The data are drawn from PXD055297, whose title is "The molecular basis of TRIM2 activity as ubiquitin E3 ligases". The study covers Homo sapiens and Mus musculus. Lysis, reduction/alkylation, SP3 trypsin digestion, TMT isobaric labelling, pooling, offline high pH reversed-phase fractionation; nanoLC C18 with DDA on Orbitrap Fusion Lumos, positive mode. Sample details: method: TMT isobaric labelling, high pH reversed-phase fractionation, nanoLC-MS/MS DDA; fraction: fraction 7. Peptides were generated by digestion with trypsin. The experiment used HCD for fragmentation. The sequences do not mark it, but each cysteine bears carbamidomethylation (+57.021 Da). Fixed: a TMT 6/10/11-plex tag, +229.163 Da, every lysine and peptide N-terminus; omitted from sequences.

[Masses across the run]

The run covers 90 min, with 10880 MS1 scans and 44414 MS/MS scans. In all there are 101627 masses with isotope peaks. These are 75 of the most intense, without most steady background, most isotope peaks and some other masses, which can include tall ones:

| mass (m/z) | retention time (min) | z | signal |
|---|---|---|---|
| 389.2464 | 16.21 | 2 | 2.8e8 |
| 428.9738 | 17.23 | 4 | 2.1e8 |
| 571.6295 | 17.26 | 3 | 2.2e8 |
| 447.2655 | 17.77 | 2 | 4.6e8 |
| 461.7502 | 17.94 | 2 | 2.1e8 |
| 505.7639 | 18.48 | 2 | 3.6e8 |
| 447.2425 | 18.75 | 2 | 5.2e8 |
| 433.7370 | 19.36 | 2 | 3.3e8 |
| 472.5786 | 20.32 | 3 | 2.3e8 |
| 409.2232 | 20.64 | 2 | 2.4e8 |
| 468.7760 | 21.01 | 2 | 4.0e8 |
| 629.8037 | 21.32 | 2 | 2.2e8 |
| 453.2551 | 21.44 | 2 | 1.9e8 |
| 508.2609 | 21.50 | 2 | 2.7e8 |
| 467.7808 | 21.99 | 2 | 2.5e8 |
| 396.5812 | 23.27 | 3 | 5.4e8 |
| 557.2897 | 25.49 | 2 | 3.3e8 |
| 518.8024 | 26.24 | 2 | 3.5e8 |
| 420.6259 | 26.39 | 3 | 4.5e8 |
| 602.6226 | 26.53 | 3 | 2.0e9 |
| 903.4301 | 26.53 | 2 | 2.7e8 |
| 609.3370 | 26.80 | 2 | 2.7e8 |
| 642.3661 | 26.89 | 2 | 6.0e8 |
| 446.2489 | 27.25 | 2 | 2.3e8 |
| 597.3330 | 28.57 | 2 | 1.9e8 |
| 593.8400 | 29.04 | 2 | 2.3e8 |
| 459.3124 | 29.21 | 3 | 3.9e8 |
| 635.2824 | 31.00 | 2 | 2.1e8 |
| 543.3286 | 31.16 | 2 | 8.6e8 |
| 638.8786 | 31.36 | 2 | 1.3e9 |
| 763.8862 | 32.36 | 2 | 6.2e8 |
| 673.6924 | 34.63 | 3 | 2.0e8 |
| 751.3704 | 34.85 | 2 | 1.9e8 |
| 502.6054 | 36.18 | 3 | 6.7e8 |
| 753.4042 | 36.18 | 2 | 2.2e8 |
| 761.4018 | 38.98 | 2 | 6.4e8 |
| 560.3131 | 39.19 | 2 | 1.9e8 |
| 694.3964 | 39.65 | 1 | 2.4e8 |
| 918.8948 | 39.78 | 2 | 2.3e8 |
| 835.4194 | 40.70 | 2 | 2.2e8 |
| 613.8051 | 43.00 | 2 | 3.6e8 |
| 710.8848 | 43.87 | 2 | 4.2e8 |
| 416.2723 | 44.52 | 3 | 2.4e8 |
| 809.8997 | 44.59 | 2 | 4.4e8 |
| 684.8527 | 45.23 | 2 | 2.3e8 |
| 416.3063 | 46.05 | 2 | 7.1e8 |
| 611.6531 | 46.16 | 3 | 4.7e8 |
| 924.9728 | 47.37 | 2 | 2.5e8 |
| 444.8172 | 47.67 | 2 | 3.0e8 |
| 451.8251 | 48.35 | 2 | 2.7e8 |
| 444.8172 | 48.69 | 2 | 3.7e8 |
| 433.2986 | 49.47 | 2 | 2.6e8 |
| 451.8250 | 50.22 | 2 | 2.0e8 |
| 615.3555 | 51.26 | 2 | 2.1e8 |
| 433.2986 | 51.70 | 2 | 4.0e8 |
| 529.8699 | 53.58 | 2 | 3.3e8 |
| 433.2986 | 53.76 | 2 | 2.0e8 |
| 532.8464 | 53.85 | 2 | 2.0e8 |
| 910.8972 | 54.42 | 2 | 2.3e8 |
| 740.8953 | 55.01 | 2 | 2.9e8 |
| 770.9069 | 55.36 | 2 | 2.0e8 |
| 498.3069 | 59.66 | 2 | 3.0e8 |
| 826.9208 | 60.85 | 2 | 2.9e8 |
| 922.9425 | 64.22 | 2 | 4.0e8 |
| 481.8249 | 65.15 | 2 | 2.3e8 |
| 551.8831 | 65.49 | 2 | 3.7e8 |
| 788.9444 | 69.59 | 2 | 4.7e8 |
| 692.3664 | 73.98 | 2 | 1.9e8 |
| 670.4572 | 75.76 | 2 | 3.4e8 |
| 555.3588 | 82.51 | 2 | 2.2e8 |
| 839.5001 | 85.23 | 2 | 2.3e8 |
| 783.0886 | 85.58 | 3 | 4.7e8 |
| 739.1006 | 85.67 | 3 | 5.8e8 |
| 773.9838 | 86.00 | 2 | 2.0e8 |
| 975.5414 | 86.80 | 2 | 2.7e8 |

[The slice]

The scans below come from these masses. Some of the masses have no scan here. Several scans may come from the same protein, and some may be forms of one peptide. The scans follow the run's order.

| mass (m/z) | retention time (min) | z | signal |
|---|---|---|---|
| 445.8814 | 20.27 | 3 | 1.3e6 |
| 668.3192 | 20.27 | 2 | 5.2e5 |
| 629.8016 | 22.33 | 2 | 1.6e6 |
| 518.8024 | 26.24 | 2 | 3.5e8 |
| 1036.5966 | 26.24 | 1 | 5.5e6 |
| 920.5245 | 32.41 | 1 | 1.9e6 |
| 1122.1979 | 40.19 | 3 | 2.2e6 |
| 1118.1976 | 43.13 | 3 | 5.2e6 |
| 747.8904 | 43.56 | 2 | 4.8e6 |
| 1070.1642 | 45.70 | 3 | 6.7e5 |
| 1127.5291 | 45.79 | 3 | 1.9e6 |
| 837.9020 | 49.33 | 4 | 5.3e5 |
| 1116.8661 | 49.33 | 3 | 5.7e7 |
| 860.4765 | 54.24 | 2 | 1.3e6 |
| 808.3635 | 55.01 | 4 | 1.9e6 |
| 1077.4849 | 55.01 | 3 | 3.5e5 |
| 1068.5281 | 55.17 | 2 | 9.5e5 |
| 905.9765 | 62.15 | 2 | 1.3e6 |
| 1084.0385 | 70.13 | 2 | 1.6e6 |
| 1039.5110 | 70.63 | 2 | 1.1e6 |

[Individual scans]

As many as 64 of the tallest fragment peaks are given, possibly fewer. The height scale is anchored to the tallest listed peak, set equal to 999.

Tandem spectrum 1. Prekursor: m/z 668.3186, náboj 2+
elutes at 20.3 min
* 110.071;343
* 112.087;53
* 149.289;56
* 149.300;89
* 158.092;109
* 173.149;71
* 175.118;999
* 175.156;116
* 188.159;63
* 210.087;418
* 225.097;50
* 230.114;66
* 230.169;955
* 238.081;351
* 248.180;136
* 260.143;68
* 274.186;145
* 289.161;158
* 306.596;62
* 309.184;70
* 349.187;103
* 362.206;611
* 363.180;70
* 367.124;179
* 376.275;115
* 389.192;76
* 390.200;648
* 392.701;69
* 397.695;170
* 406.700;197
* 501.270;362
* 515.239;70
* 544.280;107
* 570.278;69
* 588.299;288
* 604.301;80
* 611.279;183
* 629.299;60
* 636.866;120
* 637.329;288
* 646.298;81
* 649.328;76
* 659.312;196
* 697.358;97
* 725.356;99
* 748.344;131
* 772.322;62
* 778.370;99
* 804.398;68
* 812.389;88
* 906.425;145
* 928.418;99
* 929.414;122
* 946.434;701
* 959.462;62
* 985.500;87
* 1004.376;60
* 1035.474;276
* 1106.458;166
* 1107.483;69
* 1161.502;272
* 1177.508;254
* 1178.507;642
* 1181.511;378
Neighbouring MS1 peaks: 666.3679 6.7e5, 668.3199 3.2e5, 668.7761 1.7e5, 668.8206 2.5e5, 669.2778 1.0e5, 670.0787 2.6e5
Sequences that fit:
- CPTHSFSDR (0.98)
Protein: Ephrin type-A receptor 7 (Epha7, Q61772)
Peak labels: 175.118 = y1+; 230.169 = tag ion; 946.434 = y8+; 390.200 = b1+; 362.206 = a1+; 110.071 = Imm-H; 588.299 = b3+; 1161.502 = b8+; 406.700 = b5++; 659.312 = p-H2O++; 611.279 = y5+; 397.695 = b5-H2O++; 748.344 = y6+; 929.414 = y8-NH3+; 158.092 = y1-NH3+; 928.418 = y8-H2O+; 725.356 = b4+; 697.358 = a4+; 812.389 = b5+; 363.180 = b4++; 959.462 = b6+; 112.087 = Imm-R-NH3; 225.097 = HS internal

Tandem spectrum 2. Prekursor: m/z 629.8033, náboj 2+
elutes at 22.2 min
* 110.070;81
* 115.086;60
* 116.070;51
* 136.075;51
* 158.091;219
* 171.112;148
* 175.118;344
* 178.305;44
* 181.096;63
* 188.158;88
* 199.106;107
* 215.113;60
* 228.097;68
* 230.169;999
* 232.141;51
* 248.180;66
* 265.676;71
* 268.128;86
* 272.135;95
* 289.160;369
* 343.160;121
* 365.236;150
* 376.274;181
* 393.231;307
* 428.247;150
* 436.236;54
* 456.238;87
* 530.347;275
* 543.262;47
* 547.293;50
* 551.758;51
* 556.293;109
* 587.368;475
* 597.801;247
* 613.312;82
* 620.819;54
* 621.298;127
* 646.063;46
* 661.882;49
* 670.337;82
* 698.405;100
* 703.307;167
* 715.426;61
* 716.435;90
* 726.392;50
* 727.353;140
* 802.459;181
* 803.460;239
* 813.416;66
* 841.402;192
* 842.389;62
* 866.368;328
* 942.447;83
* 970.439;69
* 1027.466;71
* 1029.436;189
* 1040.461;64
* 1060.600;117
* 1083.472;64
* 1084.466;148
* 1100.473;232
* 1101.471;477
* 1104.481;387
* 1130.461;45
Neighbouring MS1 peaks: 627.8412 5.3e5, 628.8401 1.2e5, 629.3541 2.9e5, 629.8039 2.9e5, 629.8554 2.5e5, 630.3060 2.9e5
Sequences that fit:
- YYGGGNEGGR (0.99)
Protein: Heterogeneous nuclear ribonucleoprotein L (Hnrnpl, Q8R081)
Peak labels: 230.169 = tag ion; 289.160 = y3+; 175.118 = y1+; 866.368 = y9+; 393.231 = b1+; 158.091 = y1-NH3+; 841.402 = b6+; 703.307 = y8+; 365.236 = a1+; 727.353 = b5+; 556.293 = b2+; 272.135 = y3-NH3+; 942.447 = a7+; 670.337 = b4+; 613.312 = b3+; 1027.466 = b8+; 970.439 = b7+; 215.113 = y2-NH3+; 232.141 = y2+; 136.075 = Imm-Y

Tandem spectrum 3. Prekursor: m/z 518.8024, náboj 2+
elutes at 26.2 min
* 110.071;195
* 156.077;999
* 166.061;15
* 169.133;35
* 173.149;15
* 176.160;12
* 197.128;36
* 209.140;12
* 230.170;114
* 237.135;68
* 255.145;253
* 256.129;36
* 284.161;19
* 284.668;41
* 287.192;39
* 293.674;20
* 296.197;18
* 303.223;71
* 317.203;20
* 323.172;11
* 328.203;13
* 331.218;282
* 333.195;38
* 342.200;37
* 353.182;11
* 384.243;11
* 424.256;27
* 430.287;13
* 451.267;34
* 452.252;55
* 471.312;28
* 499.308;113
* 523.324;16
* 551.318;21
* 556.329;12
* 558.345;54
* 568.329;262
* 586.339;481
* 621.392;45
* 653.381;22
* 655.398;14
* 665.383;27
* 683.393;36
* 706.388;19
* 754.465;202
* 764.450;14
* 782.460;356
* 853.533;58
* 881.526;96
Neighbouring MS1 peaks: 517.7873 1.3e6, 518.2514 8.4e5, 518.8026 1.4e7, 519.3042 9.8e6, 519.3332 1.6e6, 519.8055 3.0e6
Sequences that fit:
- TPASPVVH (0.99)
Protein: Heterogeneous nuclear ribonucleoprotein L (Hnrnpl, Q8R081)
Peak labels: 156.077 = y1+; 586.339 = b4+; 782.460 = b6+; 331.218 = b1+; 568.329 = b4-H2O+; 255.145 = y2+; 754.465 = a6+; 110.071 = Imm-H; 230.170 = tag ion; 499.308 = b3+; 881.526 = b7+; 303.223 = a1+; 237.135 = y2-H2O+; 853.533 = a7+; 452.252 = PASPV internal; 558.345 = a4+; 256.129 = PAS internal; 683.393 = b5+; 197.128 = PV internal; 169.133 = PV-CO internal; 451.267 = y4+; 471.312 = a3+; 665.383 = b5-H2O+; 551.318 = PASPVV internal; 706.388 = y7+; 284.161 = SPV internal; 296.197 = PVV internal; 655.398 = a5+; 764.450 = b6-H2O+; 353.182 = PASP internal

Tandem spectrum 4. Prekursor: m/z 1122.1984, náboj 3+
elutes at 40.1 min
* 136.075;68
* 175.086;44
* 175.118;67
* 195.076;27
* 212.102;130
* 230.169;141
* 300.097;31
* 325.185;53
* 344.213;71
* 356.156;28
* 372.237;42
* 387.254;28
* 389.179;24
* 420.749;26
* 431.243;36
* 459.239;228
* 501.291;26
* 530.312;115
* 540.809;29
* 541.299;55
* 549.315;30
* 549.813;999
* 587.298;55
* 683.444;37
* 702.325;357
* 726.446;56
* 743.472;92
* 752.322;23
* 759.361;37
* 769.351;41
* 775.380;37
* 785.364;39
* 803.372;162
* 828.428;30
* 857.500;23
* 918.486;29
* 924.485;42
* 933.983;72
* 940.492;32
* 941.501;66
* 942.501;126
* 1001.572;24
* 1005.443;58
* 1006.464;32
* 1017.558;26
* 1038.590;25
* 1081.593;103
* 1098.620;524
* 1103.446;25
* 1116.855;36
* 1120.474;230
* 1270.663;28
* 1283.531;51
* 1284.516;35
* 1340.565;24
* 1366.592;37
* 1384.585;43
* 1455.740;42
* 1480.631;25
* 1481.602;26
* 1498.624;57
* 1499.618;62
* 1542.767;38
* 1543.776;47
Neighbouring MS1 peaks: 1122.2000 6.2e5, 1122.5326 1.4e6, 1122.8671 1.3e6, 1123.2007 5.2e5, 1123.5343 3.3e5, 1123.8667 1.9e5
Sequences that fit:
- NDQDTW(+15.99)DYTNPNLSGQGDPGSNPNKR (0.90)
Protein: Heterogeneous nuclear ribonucleoprotein L (Hnrnpl, Q8R081)
Peak labels: 549.813 = y8++; 1098.620 = y8+; 702.325 = b4+; 1120.474 = b7+; 459.239 = b2+; 803.372 = b5+; 230.169 = tag ion; 212.102 = NP internal; 1081.593 = y8-NH3+; 743.472 = y4+; 933.983 = y16++; 344.213 = b1+; 136.075 = Imm-Y; 175.118 = y1+; 1499.618 = b10+ isotope; 1005.443 = b6+; 1498.624 = b10+; 726.446 = y4-NH3+; 541.299 = y8-NH3++; 587.298 = b3+; 325.185 = PNL internal; 1283.531 = b8+; 1543.776 = y13+ isotope; 1384.585 = b9+; 372.237 = y4++; 1455.740 = y12+; 785.364 = b5-H2O+; 1542.767 = y13+; 775.380 = a5+; 431.243 = a2+; 828.428 = y14++; 540.809 = y8-H2O++; 356.156 = PGSN internal; 1270.663 = y10+; 501.291 = y7++; 420.749 = y5-NH3++; 1481.602 = b10-NH3+; 1103.446 = b7-NH3+; 1480.631 = b10-H2O+; 1001.572 = y7+

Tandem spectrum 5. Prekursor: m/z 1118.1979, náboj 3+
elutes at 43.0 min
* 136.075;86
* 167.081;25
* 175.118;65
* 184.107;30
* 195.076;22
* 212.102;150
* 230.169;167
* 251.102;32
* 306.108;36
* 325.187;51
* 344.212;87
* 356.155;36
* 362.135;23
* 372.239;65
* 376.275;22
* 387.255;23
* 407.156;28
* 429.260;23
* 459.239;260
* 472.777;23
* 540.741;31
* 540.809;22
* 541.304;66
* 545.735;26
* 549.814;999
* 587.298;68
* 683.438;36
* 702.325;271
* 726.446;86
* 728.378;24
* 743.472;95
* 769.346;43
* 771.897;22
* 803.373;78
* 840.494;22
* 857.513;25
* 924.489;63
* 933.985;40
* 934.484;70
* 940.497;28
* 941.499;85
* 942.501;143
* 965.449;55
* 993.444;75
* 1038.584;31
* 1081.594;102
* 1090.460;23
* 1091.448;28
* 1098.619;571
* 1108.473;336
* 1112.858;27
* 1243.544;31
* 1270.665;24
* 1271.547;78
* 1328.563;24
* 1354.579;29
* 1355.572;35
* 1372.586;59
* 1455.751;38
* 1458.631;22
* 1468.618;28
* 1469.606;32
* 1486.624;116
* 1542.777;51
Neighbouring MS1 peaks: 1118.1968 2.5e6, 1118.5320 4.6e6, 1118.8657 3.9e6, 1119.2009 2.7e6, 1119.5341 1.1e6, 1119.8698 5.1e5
Compared with scan 4, this peptide measures about 12.00 Da lighter. Recurring here: scan 4's y4+, y4++, y8+, y8++, y10+, y12+, y13+ and y16++. Moved by the same mass: scan 4's b6+ to 993.444, b7+ to 1108.473, b8+ to 1271.547, b9+ to 1372.586, b10+ to 1486.624.
Sequences that fit:
- NDQDTW(+3.99)DYTNPNLSGQGDPGSNPNKR (0.90)
Protein: Heterogeneous nuclear ribonucleoprotein L (Hnrnpl, Q8R081)
Peak labels: 549.814 = y8++; 1098.619 = y8+; 1108.473 = b7+; 702.325 = b4+; 459.239 = b2+; 230.169 = tag ion; 212.102 = NP internal; 1486.624 = b10+; 1081.594 = y8-NH3+; 743.472 = y4+; 344.212 = b1+; 136.075 = Imm-Y; 726.446 = y4-NH3+; 803.373 = b5+; 1271.547 = b8+; 993.444 = b6+; 934.484 = y16++ isotope; 587.298 = b3+; 541.304 = y8-NH3++; 372.239 = y4++; 175.118 = y1+; 1372.586 = b9+; 965.449 = a6+; 1542.777 = y13+; 325.187 = PNL internal; 933.985 = y16++; 1455.751 = y12+; 356.155 = PGSN internal; 306.108 = W(+3.99)D internal; 1355.572 = b9-H2O+ isotope; 1469.606 = b10-NH3+; 1243.544 = a8+; 184.107 = NP-CO internal; 1354.579 = b9-H2O+; 407.156 = DTW(+3.99) internal; 1091.448 = b7-NH3+; 1468.618 = b10-H2O+; 857.513 = y5+; 1270.665 = y10+; 728.378 = y12++; 472.777 = y6++; 429.260 = y5++; 1090.460 = b7-H2O+; 1458.631 = a10+; 840.494 = y5-NH3+; 771.897 = y13++; 540.809 = y8-H2O++

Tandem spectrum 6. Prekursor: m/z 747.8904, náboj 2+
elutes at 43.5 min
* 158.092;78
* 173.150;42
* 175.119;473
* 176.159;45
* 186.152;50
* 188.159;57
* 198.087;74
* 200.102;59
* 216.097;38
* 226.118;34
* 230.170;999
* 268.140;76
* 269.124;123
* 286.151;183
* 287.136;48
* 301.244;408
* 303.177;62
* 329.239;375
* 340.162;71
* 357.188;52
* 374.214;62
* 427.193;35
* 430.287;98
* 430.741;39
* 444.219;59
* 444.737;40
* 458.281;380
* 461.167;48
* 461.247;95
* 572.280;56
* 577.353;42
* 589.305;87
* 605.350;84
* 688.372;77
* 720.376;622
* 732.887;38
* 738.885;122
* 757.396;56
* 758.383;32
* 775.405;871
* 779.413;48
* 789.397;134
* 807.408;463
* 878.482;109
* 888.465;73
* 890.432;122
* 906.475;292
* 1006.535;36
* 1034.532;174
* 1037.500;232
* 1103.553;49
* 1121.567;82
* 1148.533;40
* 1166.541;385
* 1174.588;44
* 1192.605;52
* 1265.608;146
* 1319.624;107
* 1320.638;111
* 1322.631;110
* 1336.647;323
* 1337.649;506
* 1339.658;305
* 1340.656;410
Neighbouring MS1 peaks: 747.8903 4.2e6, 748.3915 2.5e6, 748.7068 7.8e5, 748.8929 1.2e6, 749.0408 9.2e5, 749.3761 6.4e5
Sequences that fit:
- VEFDSVQSAQR (0.99)
Protein: Heterogeneous nuclear ribonucleoprotein L (Hnrnpl, Q8R081)
Peak labels: 230.170 = tag ion; 775.405 = y7+; 720.376 = b4+; 175.119 = y1+; 807.408 = b5+; 301.244 = a1+; 1166.541 = y10+; 458.281 = b2+; 329.239 = b1+; 906.475 = b6+; 1037.500 = y9+; 286.151 = y2-NH3+; 1034.532 = b7+; 789.397 = b5-H2O+; 269.124 = QSA-H2O internal; 890.432 = y8+; 738.885 = p-H2O++; 878.482 = a6+; 430.287 = a2+; 461.247 = y4+; 589.305 = y5+; 605.350 = b3+; 1121.567 = b8+; 158.092 = y1-NH3+; 688.372 = y6+; 198.087 = QS-H2O internal; 888.465 = b6-H2O+; 374.214 = y3+; 303.177 = y2+; 444.219 = y4-NH3+; 200.102 = AQ internal; 572.280 = y5-NH3+; 757.396 = y7-H2O+; 1192.605 = b9+; 357.188 = y3-NH3+; 1103.553 = b8-H2O+; 779.413 = a5+; 287.136 = QSA internal; 1174.588 = b9-H2O+; 577.353 = a3+; 1148.533 = y10-H2O+; 216.097 = QS internal; 1006.535 = a7+; 758.383 = y7-NH3+

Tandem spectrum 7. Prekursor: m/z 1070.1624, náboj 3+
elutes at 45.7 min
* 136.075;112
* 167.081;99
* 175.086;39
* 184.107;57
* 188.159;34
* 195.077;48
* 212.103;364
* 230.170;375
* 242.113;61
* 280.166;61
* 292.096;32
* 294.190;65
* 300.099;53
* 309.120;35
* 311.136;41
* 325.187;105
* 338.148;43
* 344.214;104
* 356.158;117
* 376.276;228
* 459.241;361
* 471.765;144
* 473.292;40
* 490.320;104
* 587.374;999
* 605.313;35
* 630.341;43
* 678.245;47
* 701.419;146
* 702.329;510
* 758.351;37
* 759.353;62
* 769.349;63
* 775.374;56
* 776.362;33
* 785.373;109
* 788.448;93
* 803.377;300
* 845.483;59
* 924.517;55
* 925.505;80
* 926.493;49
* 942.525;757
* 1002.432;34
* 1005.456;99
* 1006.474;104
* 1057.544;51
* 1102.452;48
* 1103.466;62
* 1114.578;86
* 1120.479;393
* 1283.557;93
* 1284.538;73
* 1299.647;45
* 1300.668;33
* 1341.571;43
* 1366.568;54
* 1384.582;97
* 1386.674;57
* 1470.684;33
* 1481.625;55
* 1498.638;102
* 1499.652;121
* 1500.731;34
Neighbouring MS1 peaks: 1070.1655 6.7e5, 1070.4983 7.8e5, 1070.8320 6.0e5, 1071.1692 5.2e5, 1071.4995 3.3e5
Relative to scan 4, the neutral mass is about 156.11 Da lighter. Shared peaks include that scan's b2+, b4+, b5+, b6+, b7+, b8+, b9+ and b10+. Shifted by that mass, divided by the ion's charge: that scan's y4+ to 587.374 (y3+ here), y4++ to 294.190 (y3++ here), y8+ to 942.525 (y7+ here), y8++ to 471.765 (y7++ here), y10+ to 1114.578 (y9+ here).
Sequences that fit:
- NDQDTW(+15.99)DYTNPNLSGQGDPGSNPNK (0.90)
Protein: Heterogeneous nuclear ribonucleoprotein L (Hnrnpl, Q8R081)
Peak labels: 587.374 = y3+; 942.525 = y7+; 702.329 = b4+; 1120.479 = b7+; 230.170 = tag ion; 212.103 = NP internal; 459.241 = b2+; 803.377 = b5+; 376.276 = y1+; 701.419 = y4+; 471.765 = y7++; 1499.652 = b10+ isotope; 356.158 = PGSN internal; 136.075 = Imm-Y; 785.373 = b5-H2O+; 325.187 = PNL internal; 344.214 = b1+; 490.320 = y2+; 1498.638 = b10+; 1005.456 = b6+; 1384.582 = b9+; 788.448 = y5+; 1283.557 = b8+; 1114.578 = y9+; 925.505 = y7-NH3+; 294.190 = y3++; 242.113 = PGS internal; 1386.674 = y12+; 184.107 = NP-CO internal; 1481.625 = b10-NH3+; 924.517 = y7-H2O+; 1366.568 = b9-H2O+; 1057.544 = y8+; 1299.647 = y11+; 473.292 = y2-NH3+

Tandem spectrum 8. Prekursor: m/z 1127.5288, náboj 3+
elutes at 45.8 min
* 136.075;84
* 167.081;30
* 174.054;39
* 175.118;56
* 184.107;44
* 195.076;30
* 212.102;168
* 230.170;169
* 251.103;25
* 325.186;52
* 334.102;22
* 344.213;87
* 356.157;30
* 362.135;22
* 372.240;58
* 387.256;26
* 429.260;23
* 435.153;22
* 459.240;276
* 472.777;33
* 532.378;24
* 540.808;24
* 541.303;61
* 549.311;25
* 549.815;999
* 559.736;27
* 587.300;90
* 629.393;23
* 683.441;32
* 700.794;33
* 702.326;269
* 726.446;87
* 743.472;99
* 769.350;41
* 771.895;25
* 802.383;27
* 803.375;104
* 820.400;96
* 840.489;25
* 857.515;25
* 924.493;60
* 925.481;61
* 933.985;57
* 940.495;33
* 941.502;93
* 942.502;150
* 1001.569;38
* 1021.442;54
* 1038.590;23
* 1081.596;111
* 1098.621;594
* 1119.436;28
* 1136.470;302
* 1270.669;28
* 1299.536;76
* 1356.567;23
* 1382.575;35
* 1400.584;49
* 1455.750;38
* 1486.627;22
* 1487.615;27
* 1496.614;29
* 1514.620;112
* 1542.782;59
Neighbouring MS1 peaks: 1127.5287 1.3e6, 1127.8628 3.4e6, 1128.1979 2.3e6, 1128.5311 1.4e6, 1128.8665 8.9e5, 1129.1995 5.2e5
Relative to scan 4, the neutral mass is about 15.99 Da heavier. Shared peaks include scan 4's y4++, y7+, y8+, y8++, y10+, y12+, y13+ and y16++. Moved by the same mass: scan 4's b6+ to 1021.442, b7+ to 1136.470, b8+ to 1299.536, b9+ to 1400.584, b10+ to 1514.620.
Sequences that fit:
- NDQDTW(+31.99)DYTNPNLSGQGDPGSNPNKR (0.90)
Protein: Heterogeneous nuclear ribonucleoprotein L (Hnrnpl, Q8R081)
Peak labels: 549.815 = y8++; 1098.621 = y8+; 1136.470 = b7+; 459.240 = b2+; 702.326 = b4+; 230.170 = tag ion; 212.102 = NP internal; 1514.620 = b10+; 1081.596 = y8-NH3+; 803.375 = b5+; 743.472 = y4+; 587.300 = b3+; 344.213 = b1+; 726.446 = y4-NH3+; 136.075 = Imm-Y; 1299.536 = b8+; 541.303 = y8-NH3++; 1542.782 = y13+; 372.240 = y4++; 933.985 = y16++; 175.118 = y1+; 1021.442 = b6+; 325.186 = PNL internal; 1400.584 = b9+; 184.107 = NP-CO internal; 1001.569 = y7+; 1455.750 = y12+; 1382.575 = b9-H2O+; 472.777 = y6++; 356.157 = PGSN internal; 1496.614 = b10-H2O+; 1119.436 = b7-NH3+; 1270.669 = y10+; 840.489 = y5-NH3+; 857.515 = y5+; 771.895 = y13++; 532.378 = y2+; 540.808 = y8-H2O++; 429.260 = y5++; 629.393 = y3-NH3+; 1486.627 = a10+; 334.102 = W(+31.99)D internal; 435.153 = DTW(+31.99) internal

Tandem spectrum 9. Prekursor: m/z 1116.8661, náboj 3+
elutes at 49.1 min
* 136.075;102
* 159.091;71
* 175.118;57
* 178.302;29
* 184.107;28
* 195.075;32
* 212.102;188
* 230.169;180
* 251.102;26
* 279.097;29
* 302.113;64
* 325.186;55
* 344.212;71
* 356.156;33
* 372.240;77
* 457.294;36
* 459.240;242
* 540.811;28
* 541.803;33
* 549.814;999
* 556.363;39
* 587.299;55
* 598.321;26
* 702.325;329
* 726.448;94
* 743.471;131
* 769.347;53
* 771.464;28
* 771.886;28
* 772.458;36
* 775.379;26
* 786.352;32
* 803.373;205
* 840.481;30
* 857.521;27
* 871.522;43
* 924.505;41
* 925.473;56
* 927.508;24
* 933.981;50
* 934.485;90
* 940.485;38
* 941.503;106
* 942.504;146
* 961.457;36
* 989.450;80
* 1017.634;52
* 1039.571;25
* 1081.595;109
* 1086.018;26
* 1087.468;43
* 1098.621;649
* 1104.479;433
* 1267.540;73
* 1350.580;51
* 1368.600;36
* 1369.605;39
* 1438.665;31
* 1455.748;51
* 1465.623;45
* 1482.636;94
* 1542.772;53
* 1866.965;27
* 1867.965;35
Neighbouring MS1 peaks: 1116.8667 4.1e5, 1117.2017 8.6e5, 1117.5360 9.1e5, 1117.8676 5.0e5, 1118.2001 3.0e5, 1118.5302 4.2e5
Relative to scan 5, this peptide measures about 4.00 Da lighter. Shared peaks include scan 5's y4++, y5+, y8+, y8++, y12+, y13+, y13++ and y16++. Moved by the same mass: scan 5's b6+ to 989.450, b7+ to 1104.479, b8+ to 1267.540, b9+ to 1368.600, b10+ to 1482.636.
Sequences that fit:
- NDQDTWDYTNPNLSGQGDPGSNPNKR (0.99)
Protein: Heterogeneous nuclear ribonucleoprotein L (Hnrnpl, Q8R081)
Peak labels: 549.814 = y8++; 1098.621 = y8+; 1104.479 = b7+; 702.325 = b4+; 459.240 = b2+; 803.373 = b5+; 212.102 = NP internal; 230.169 = tag ion; 743.471 = y4+; 1081.595 = y8-NH3+; 136.075 = Imm-Y; 726.448 = y4-NH3+; 1482.636 = b10+; 934.485 = y16++ isotope; 989.450 = b6+; 372.240 = y4++; 1267.540 = b8+; 344.212 = b1+; 159.091 = Imm-W; 302.113 = WD internal; 175.118 = y1+; 925.473 = y16-NH3++; 587.299 = b3+; 325.186 = PNL internal; 1542.772 = y13+; 1350.580 = b9-H2O+; 1455.748 = y12+; 933.981 = y16++; 1369.605 = b9+ isotope; 1368.600 = b9+; 961.457 = a6+; 1867.965 = y16+ isotope; 356.156 = PGSN internal; 786.352 = b5-NH3+; 840.481 = y5-NH3+; 279.097 = DY internal; 540.811 = y8-H2O++; 184.107 = NP-CO internal; 771.886 = y13++; 857.521 = y5+; 1866.965 = y16+; 598.321 = y9-H2O++; 775.379 = a5+; 251.102 = DY-CO internal

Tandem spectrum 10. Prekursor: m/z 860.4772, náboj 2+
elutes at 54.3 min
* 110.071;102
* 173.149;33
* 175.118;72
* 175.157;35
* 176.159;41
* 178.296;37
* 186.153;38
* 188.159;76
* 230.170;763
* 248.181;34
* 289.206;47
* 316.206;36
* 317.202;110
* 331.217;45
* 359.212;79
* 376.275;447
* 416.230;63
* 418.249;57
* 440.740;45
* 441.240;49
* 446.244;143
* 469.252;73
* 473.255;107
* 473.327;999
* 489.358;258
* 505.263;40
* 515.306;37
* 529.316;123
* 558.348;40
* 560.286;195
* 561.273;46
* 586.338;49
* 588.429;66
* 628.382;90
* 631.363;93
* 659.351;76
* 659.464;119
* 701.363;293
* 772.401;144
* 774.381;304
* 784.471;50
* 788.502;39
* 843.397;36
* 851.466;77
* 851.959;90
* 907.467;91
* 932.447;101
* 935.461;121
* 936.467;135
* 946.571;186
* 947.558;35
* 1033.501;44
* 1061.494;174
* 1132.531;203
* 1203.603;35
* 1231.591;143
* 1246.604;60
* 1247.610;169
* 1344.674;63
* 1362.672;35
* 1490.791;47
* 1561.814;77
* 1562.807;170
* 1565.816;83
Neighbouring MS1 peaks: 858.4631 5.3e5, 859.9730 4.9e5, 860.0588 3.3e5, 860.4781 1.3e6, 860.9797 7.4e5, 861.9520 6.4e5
Sequences that fit:
- SENVDSAEAVLK (0.99)
Protein: Contactin-associated protein-like 4 (Cntnap4, Q99P47)
Peak labels: 230.170 = tag ion; 376.275 = y1+; 774.381 = b5+; 489.358 = y2+; 1132.531 = b9+; 560.286 = b3+; 946.571 = y7+; 1061.494 = b8+; 446.244 = b2+; 1231.591 = b10+; 659.464 = y4+; 317.202 = b1+; 932.447 = b7+; 631.363 = a4+; 851.959 = p-NH3++; 851.466 = p-H2O++; 659.351 = b4+; 588.429 = y3+; 1344.674 = b11+; 418.249 = a2+; 289.206 = a1+; 1033.501 = a8+; 788.502 = y5+; 843.397 = b6-H2O+; 1203.603 = a10+

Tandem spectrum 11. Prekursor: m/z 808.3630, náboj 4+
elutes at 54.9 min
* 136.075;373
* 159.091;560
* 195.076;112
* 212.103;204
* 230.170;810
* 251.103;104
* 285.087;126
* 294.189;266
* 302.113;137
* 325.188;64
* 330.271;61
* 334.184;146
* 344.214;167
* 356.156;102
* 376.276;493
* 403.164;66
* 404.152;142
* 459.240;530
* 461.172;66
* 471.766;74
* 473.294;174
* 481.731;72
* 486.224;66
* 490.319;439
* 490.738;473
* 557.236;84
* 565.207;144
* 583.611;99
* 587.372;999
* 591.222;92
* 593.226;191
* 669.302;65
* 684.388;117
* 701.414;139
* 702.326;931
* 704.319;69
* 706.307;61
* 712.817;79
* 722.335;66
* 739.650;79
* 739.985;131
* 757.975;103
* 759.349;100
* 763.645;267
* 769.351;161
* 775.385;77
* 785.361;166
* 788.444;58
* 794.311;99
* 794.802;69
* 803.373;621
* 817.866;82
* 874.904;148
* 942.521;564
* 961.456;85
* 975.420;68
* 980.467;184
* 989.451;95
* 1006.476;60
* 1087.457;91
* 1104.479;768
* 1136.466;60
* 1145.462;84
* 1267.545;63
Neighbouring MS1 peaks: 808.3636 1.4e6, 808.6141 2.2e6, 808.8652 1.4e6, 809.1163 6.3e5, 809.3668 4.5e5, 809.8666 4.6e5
Compared with scan 7, this peptide measures about 21.96 Da heavier. Recurring here: that scan's y1+, y2+, y3+, y3++, y4+, y5+, y7+ and y7++.
Sequences that fit:
- NDQDTWDYTNPNLSGQGDPGSNPNK plus a calcium ion in place of two protons (+37.947 Da), site not determined (0.90)
Protein: Heterogeneous nuclear ribonucleoprotein L (Hnrnpl, Q8R081)
Peak labels: 587.372 = y3+; 702.326 = b4+; 230.170 = tag ion; 1104.479 = b7+; 803.373 = b5+; 942.521 = y7+; 159.091 = Imm-W; 459.240 = b2+; 376.276 = y1+; 490.319 = y2+; 136.075 = Imm-Y; 294.189 = y3++; 212.103 = NP internal; 473.294 = y2-NH3+; 344.214 = b1+; 785.361 = b5-H2O+; 874.904 = y15++; 701.414 = y4+; 302.113 = WD internal; 684.388 = y4-NH3+; 356.156 = PGSN internal; 989.451 = b6+; 1087.457 = b7-NH3+; 961.456 = a6+; 817.866 = y14-NH3++; 712.817 = y12++; 471.766 = y7++; 403.164 = DTW internal; 669.302 = y11++; 325.188 = PNL internal; 1267.545 = b8+; 788.444 = y5+

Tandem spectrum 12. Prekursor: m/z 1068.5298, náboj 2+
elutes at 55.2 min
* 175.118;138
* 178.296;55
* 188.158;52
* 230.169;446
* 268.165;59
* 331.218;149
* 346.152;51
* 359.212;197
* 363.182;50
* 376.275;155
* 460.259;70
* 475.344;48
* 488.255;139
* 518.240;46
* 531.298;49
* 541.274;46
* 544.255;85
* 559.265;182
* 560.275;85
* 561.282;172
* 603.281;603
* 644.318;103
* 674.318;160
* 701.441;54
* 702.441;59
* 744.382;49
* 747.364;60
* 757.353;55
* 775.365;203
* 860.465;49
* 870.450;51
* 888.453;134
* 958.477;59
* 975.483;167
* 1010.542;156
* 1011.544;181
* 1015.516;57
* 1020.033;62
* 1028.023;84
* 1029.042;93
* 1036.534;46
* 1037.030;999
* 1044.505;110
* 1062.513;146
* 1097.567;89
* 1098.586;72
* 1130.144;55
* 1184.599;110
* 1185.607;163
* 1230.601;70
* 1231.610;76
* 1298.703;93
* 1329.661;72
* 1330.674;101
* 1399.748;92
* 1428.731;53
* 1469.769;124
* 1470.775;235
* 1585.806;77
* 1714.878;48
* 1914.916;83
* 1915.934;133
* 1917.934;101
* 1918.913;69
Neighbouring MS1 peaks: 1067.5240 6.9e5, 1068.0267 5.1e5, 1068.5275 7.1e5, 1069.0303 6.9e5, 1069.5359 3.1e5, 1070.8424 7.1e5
Sequences that fit:
- EEDATLSSPAVVM(+15.99)PTMGR (0.99)
Protein: Methylmalonate-semialdehyde/malonate-semialdehyde dehydrogenase [acylating], mitochondrial (Aldh6a1, Q9EQ20)
Peak labels: 603.281 = b3+; 230.169 = tag ion; 775.365 = b5+; 359.212 = b1+; 1011.544 = y10-CH4SO+ isotope; 561.282 = y5+; 975.483 = b7+; 674.318 = b4+; 1010.542 = y10-CH4SO+; 331.218 = a1+; 1062.513 = b8+; 488.255 = b2+; 175.118 = y1+; 888.453 = b6+; 1469.769 = y15-CH4SO+; 1044.505 = b8-H2O+; 1184.599 = y12-CH4SO+; 644.318 = y6-CH4SO+; 1330.674 = b11+ isotope; 544.255 = y5-NH3+; 1231.610 = b10+ isotope; 1329.661 = b11+; 1230.601 = b10+; 460.259 = a2+; 268.165 = PAV internal; 757.353 = b5-H2O+; 1428.731 = b12+; 346.152 = y3-NH3+; 363.182 = y3+; 1036.534 = p-CH4SO++

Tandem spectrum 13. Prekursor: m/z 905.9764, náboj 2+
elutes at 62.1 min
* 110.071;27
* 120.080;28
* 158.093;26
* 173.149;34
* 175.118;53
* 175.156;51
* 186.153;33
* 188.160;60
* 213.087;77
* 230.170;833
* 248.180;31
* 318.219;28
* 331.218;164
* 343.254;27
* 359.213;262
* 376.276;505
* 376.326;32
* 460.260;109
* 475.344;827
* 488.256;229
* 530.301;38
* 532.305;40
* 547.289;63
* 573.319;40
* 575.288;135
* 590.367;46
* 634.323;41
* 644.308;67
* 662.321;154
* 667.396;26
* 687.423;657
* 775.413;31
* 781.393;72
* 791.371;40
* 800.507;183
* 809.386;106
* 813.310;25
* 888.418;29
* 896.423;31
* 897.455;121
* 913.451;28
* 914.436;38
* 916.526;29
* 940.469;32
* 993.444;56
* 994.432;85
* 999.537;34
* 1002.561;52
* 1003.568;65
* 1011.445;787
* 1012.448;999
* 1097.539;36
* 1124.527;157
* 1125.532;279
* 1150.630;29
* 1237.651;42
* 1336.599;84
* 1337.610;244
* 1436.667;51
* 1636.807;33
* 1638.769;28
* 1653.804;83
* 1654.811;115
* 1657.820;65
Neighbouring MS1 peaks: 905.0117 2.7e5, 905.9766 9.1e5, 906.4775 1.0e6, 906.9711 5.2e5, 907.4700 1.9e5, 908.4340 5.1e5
Sequences that fit:
- EESSFSDIPDVK (0.99)
Protein: Volume-regulated anion channel subunit LRRC8D (Lrrc8d, Q8BGR2)
Peak labels: 1012.448 = b7+ isotope; 230.170 = tag ion; 475.344 = y2+; 1011.445 = b7+; 687.423 = y4+; 376.276 = y1+; 359.213 = b1+; 488.256 = b2+; 800.507 = y5+; 331.218 = a1+; 1124.527 = b8+; 662.321 = b4+; 575.288 = b3+; 897.455 = p-NH3++; 460.260 = a2+; 809.386 = b5+; 1336.599 = b10+; 213.087 = PD internal; 781.393 = a5+; 644.308 = b4-H2O+; 1003.568 = y7+ isotope; 547.289 = a3+; 993.444 = b7-H2O+; 1002.561 = y7+; 590.367 = y3+; 634.323 = a4+; 791.371 = b5-H2O+; 896.423 = b6+; 120.080 = Imm-F

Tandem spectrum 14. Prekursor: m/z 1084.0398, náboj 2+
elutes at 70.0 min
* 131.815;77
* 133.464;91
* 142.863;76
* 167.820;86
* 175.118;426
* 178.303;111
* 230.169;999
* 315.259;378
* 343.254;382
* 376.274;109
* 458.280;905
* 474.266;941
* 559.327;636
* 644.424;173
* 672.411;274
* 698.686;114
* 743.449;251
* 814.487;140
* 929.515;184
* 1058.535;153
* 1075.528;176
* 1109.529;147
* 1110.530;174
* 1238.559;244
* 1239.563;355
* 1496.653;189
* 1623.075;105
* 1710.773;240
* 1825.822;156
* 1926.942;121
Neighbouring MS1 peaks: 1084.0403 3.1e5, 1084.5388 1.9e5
Sequences that fit:
- IDTIAADESFTQGDLGER (0.99)
Protein: Ephrin type-A receptor 7 (Epha7, Q61772) (or a close relative)
Peak labels: 230.169 = tag ion; 474.266 = y4+; 458.280 = b2+; 559.327 = b3+; 175.118 = y1+; 343.254 = b1+; 315.259 = a1+; 1239.563 = y11+ isotope; 672.411 = b4+; 743.449 = b5+; 1238.559 = y11+; 929.515 = b7+; 1075.528 = p-NH3++; 1110.530 = y10+ isotope; 1109.529 = y10+; 814.487 = b6+

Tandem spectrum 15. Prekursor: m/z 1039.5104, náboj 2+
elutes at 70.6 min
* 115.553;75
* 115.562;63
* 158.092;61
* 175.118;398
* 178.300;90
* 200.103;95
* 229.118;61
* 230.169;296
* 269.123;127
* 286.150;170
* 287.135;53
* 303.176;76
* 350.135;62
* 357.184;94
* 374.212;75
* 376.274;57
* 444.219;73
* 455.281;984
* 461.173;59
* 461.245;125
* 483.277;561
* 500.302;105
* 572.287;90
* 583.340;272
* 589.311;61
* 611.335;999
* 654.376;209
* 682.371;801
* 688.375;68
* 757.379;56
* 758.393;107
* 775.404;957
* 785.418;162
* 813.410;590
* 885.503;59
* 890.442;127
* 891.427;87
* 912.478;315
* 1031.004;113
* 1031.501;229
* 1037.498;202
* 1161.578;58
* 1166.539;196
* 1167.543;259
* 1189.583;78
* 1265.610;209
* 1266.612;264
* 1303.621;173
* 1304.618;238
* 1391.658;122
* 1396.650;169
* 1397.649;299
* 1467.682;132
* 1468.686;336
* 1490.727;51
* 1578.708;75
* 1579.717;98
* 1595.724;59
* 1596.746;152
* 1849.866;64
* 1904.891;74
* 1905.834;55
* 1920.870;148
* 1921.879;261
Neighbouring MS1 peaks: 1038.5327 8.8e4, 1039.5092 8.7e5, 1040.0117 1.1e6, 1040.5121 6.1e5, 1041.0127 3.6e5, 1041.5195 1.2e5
Compared with scan 6, this peptide measures about 583.24 Da heavier. The peaks in common include that scan's y3+, y4+, y5+, y6+, y7+, y8+, y9+ and y10+. Shifted by that mass: that scan's b1+ to 912.478 (b7+ here), b4+ to 1303.621 (b10+ here).
Sequences that fit:
- N(-17.03)GVQAMVEFDSVQSAQR (0.70)
- other (0.30)
Protein: Heterogeneous nuclear ribonucleoprotein L (Hnrnpl, Q8R081), if the peptide is right
Peak labels: 611.335 = b4+; 455.281 = a3+; 775.404 = y7+; 682.371 = b5+; 813.410 = b6+; 483.277 = b3+; 175.118 = y1+; 912.478 = b7+; 230.169 = tag ion; 583.340 = a4+; 1266.612 = y11+ isotope; 1167.543 = y10+ isotope; 1304.618 = b10+ isotope; 1031.501 = p-NH3++ isotope; 1265.610 = y11+; 654.376 = a5+; 1037.498 = y9+; 1166.539 = y10+; 1303.621 = b10+; 286.150 = y2-NH3+; 1396.650 = y12+; 785.418 = a6+; 1467.682 = y13+; 269.123 = QSA-H2O internal; 890.442 = y8+; 461.245 = y4+; 1031.004 = p-NH3++; 1579.717 = y14-NH3+ isotope; 200.103 = QA internal; 357.184 = y3-NH3+; 303.176 = y2+; 1578.708 = y14-NH3+; 374.212 = y3+; 444.219 = y4-NH3+; 688.375 = y6+; 350.135 = FDS internal; 158.092 = y1-NH3+; 229.118 = VE internal; 589.311 = y5+; 287.135 = QSA internal

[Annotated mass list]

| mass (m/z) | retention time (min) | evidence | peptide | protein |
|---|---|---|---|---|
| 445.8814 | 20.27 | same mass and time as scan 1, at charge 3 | CPTHSFSDR | Epha7 |
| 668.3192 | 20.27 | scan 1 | CPTHSFSDR | Epha7 |
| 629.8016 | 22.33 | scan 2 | YYGGGNEGGR | Hnrnpl |
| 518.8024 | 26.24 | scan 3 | TPASPVVH | Hnrnpl |
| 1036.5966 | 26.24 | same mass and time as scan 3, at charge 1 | TPASPVVH | Hnrnpl |
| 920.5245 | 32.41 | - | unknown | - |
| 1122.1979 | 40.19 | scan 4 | NDQDTW(+15.99)DYTNPNLSGQGDPGSNPNKR | Hnrnpl |
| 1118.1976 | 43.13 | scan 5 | NDQDTW(+3.99)DYTNPNLSGQGDPGSNPNKR | Hnrnpl |
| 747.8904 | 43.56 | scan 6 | VEFDSVQSAQR | Hnrnpl |
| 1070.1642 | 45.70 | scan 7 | NDQDTW(+15.99)DYTNPNLSGQGDPGSNPNK | Hnrnpl |
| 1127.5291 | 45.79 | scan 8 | NDQDTW(+31.99)DYTNPNLSGQGDPGSNPNKR | Hnrnpl |
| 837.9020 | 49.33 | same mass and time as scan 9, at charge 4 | NDQDTWDYTNPNLSGQGDPGSNPNKR | Hnrnpl |
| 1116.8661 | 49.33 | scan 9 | NDQDTWDYTNPNLSGQGDPGSNPNKR | Hnrnpl |
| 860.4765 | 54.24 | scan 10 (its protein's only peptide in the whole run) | SENVDSAEAVLK | Cntnap4 (rests on one peptide) |
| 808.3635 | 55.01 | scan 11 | NDQDTWDYTNPNLSGQGDPGSNPNK with a calcium ion in place of two protons (+37.947 Da); the site is not settled | Hnrnpl |
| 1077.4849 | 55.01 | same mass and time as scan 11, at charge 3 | NDQDTWDYTNPNLSGQGDPGSNPNK and a calcium ion in place of two protons (+37.947 Da), position not fixed by the fragments | Hnrnpl |
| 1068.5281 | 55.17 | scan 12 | EEDATLSSPAVVM(+15.99)PTMGR | Aldh6a1 |
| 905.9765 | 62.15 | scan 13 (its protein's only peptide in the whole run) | EESSFSDIPDVK | Lrrc8d (rests on one peptide) |
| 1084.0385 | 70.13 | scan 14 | IDTIAADESFTQGDLGER | Epha7 (or a close relative) |
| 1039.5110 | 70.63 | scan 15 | N(-17.03)GVQAMVEFDSVQSAQR (uncertain) | Hnrnpl, if the peptide is right |

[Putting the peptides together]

- Scans 1 and 14: 2 peptides of Ephrin type-A receptor 7 (Epha7, Q61772). These scans cover residues 146-163 and 296-304 of its 998 residues. 1 of the peptides could also come from a close relative.
- Scans 2, 3, 4, 5, 6, 7, 8, 9 and 11: 5 peptides of Heterogeneous nuclear ribonucleoprotein L (Hnrnpl, Q8R081). These scans cover residues 47-56, 95-102, 233-243 and 275-300 of its 586 residues. Scan 15 may belong here too.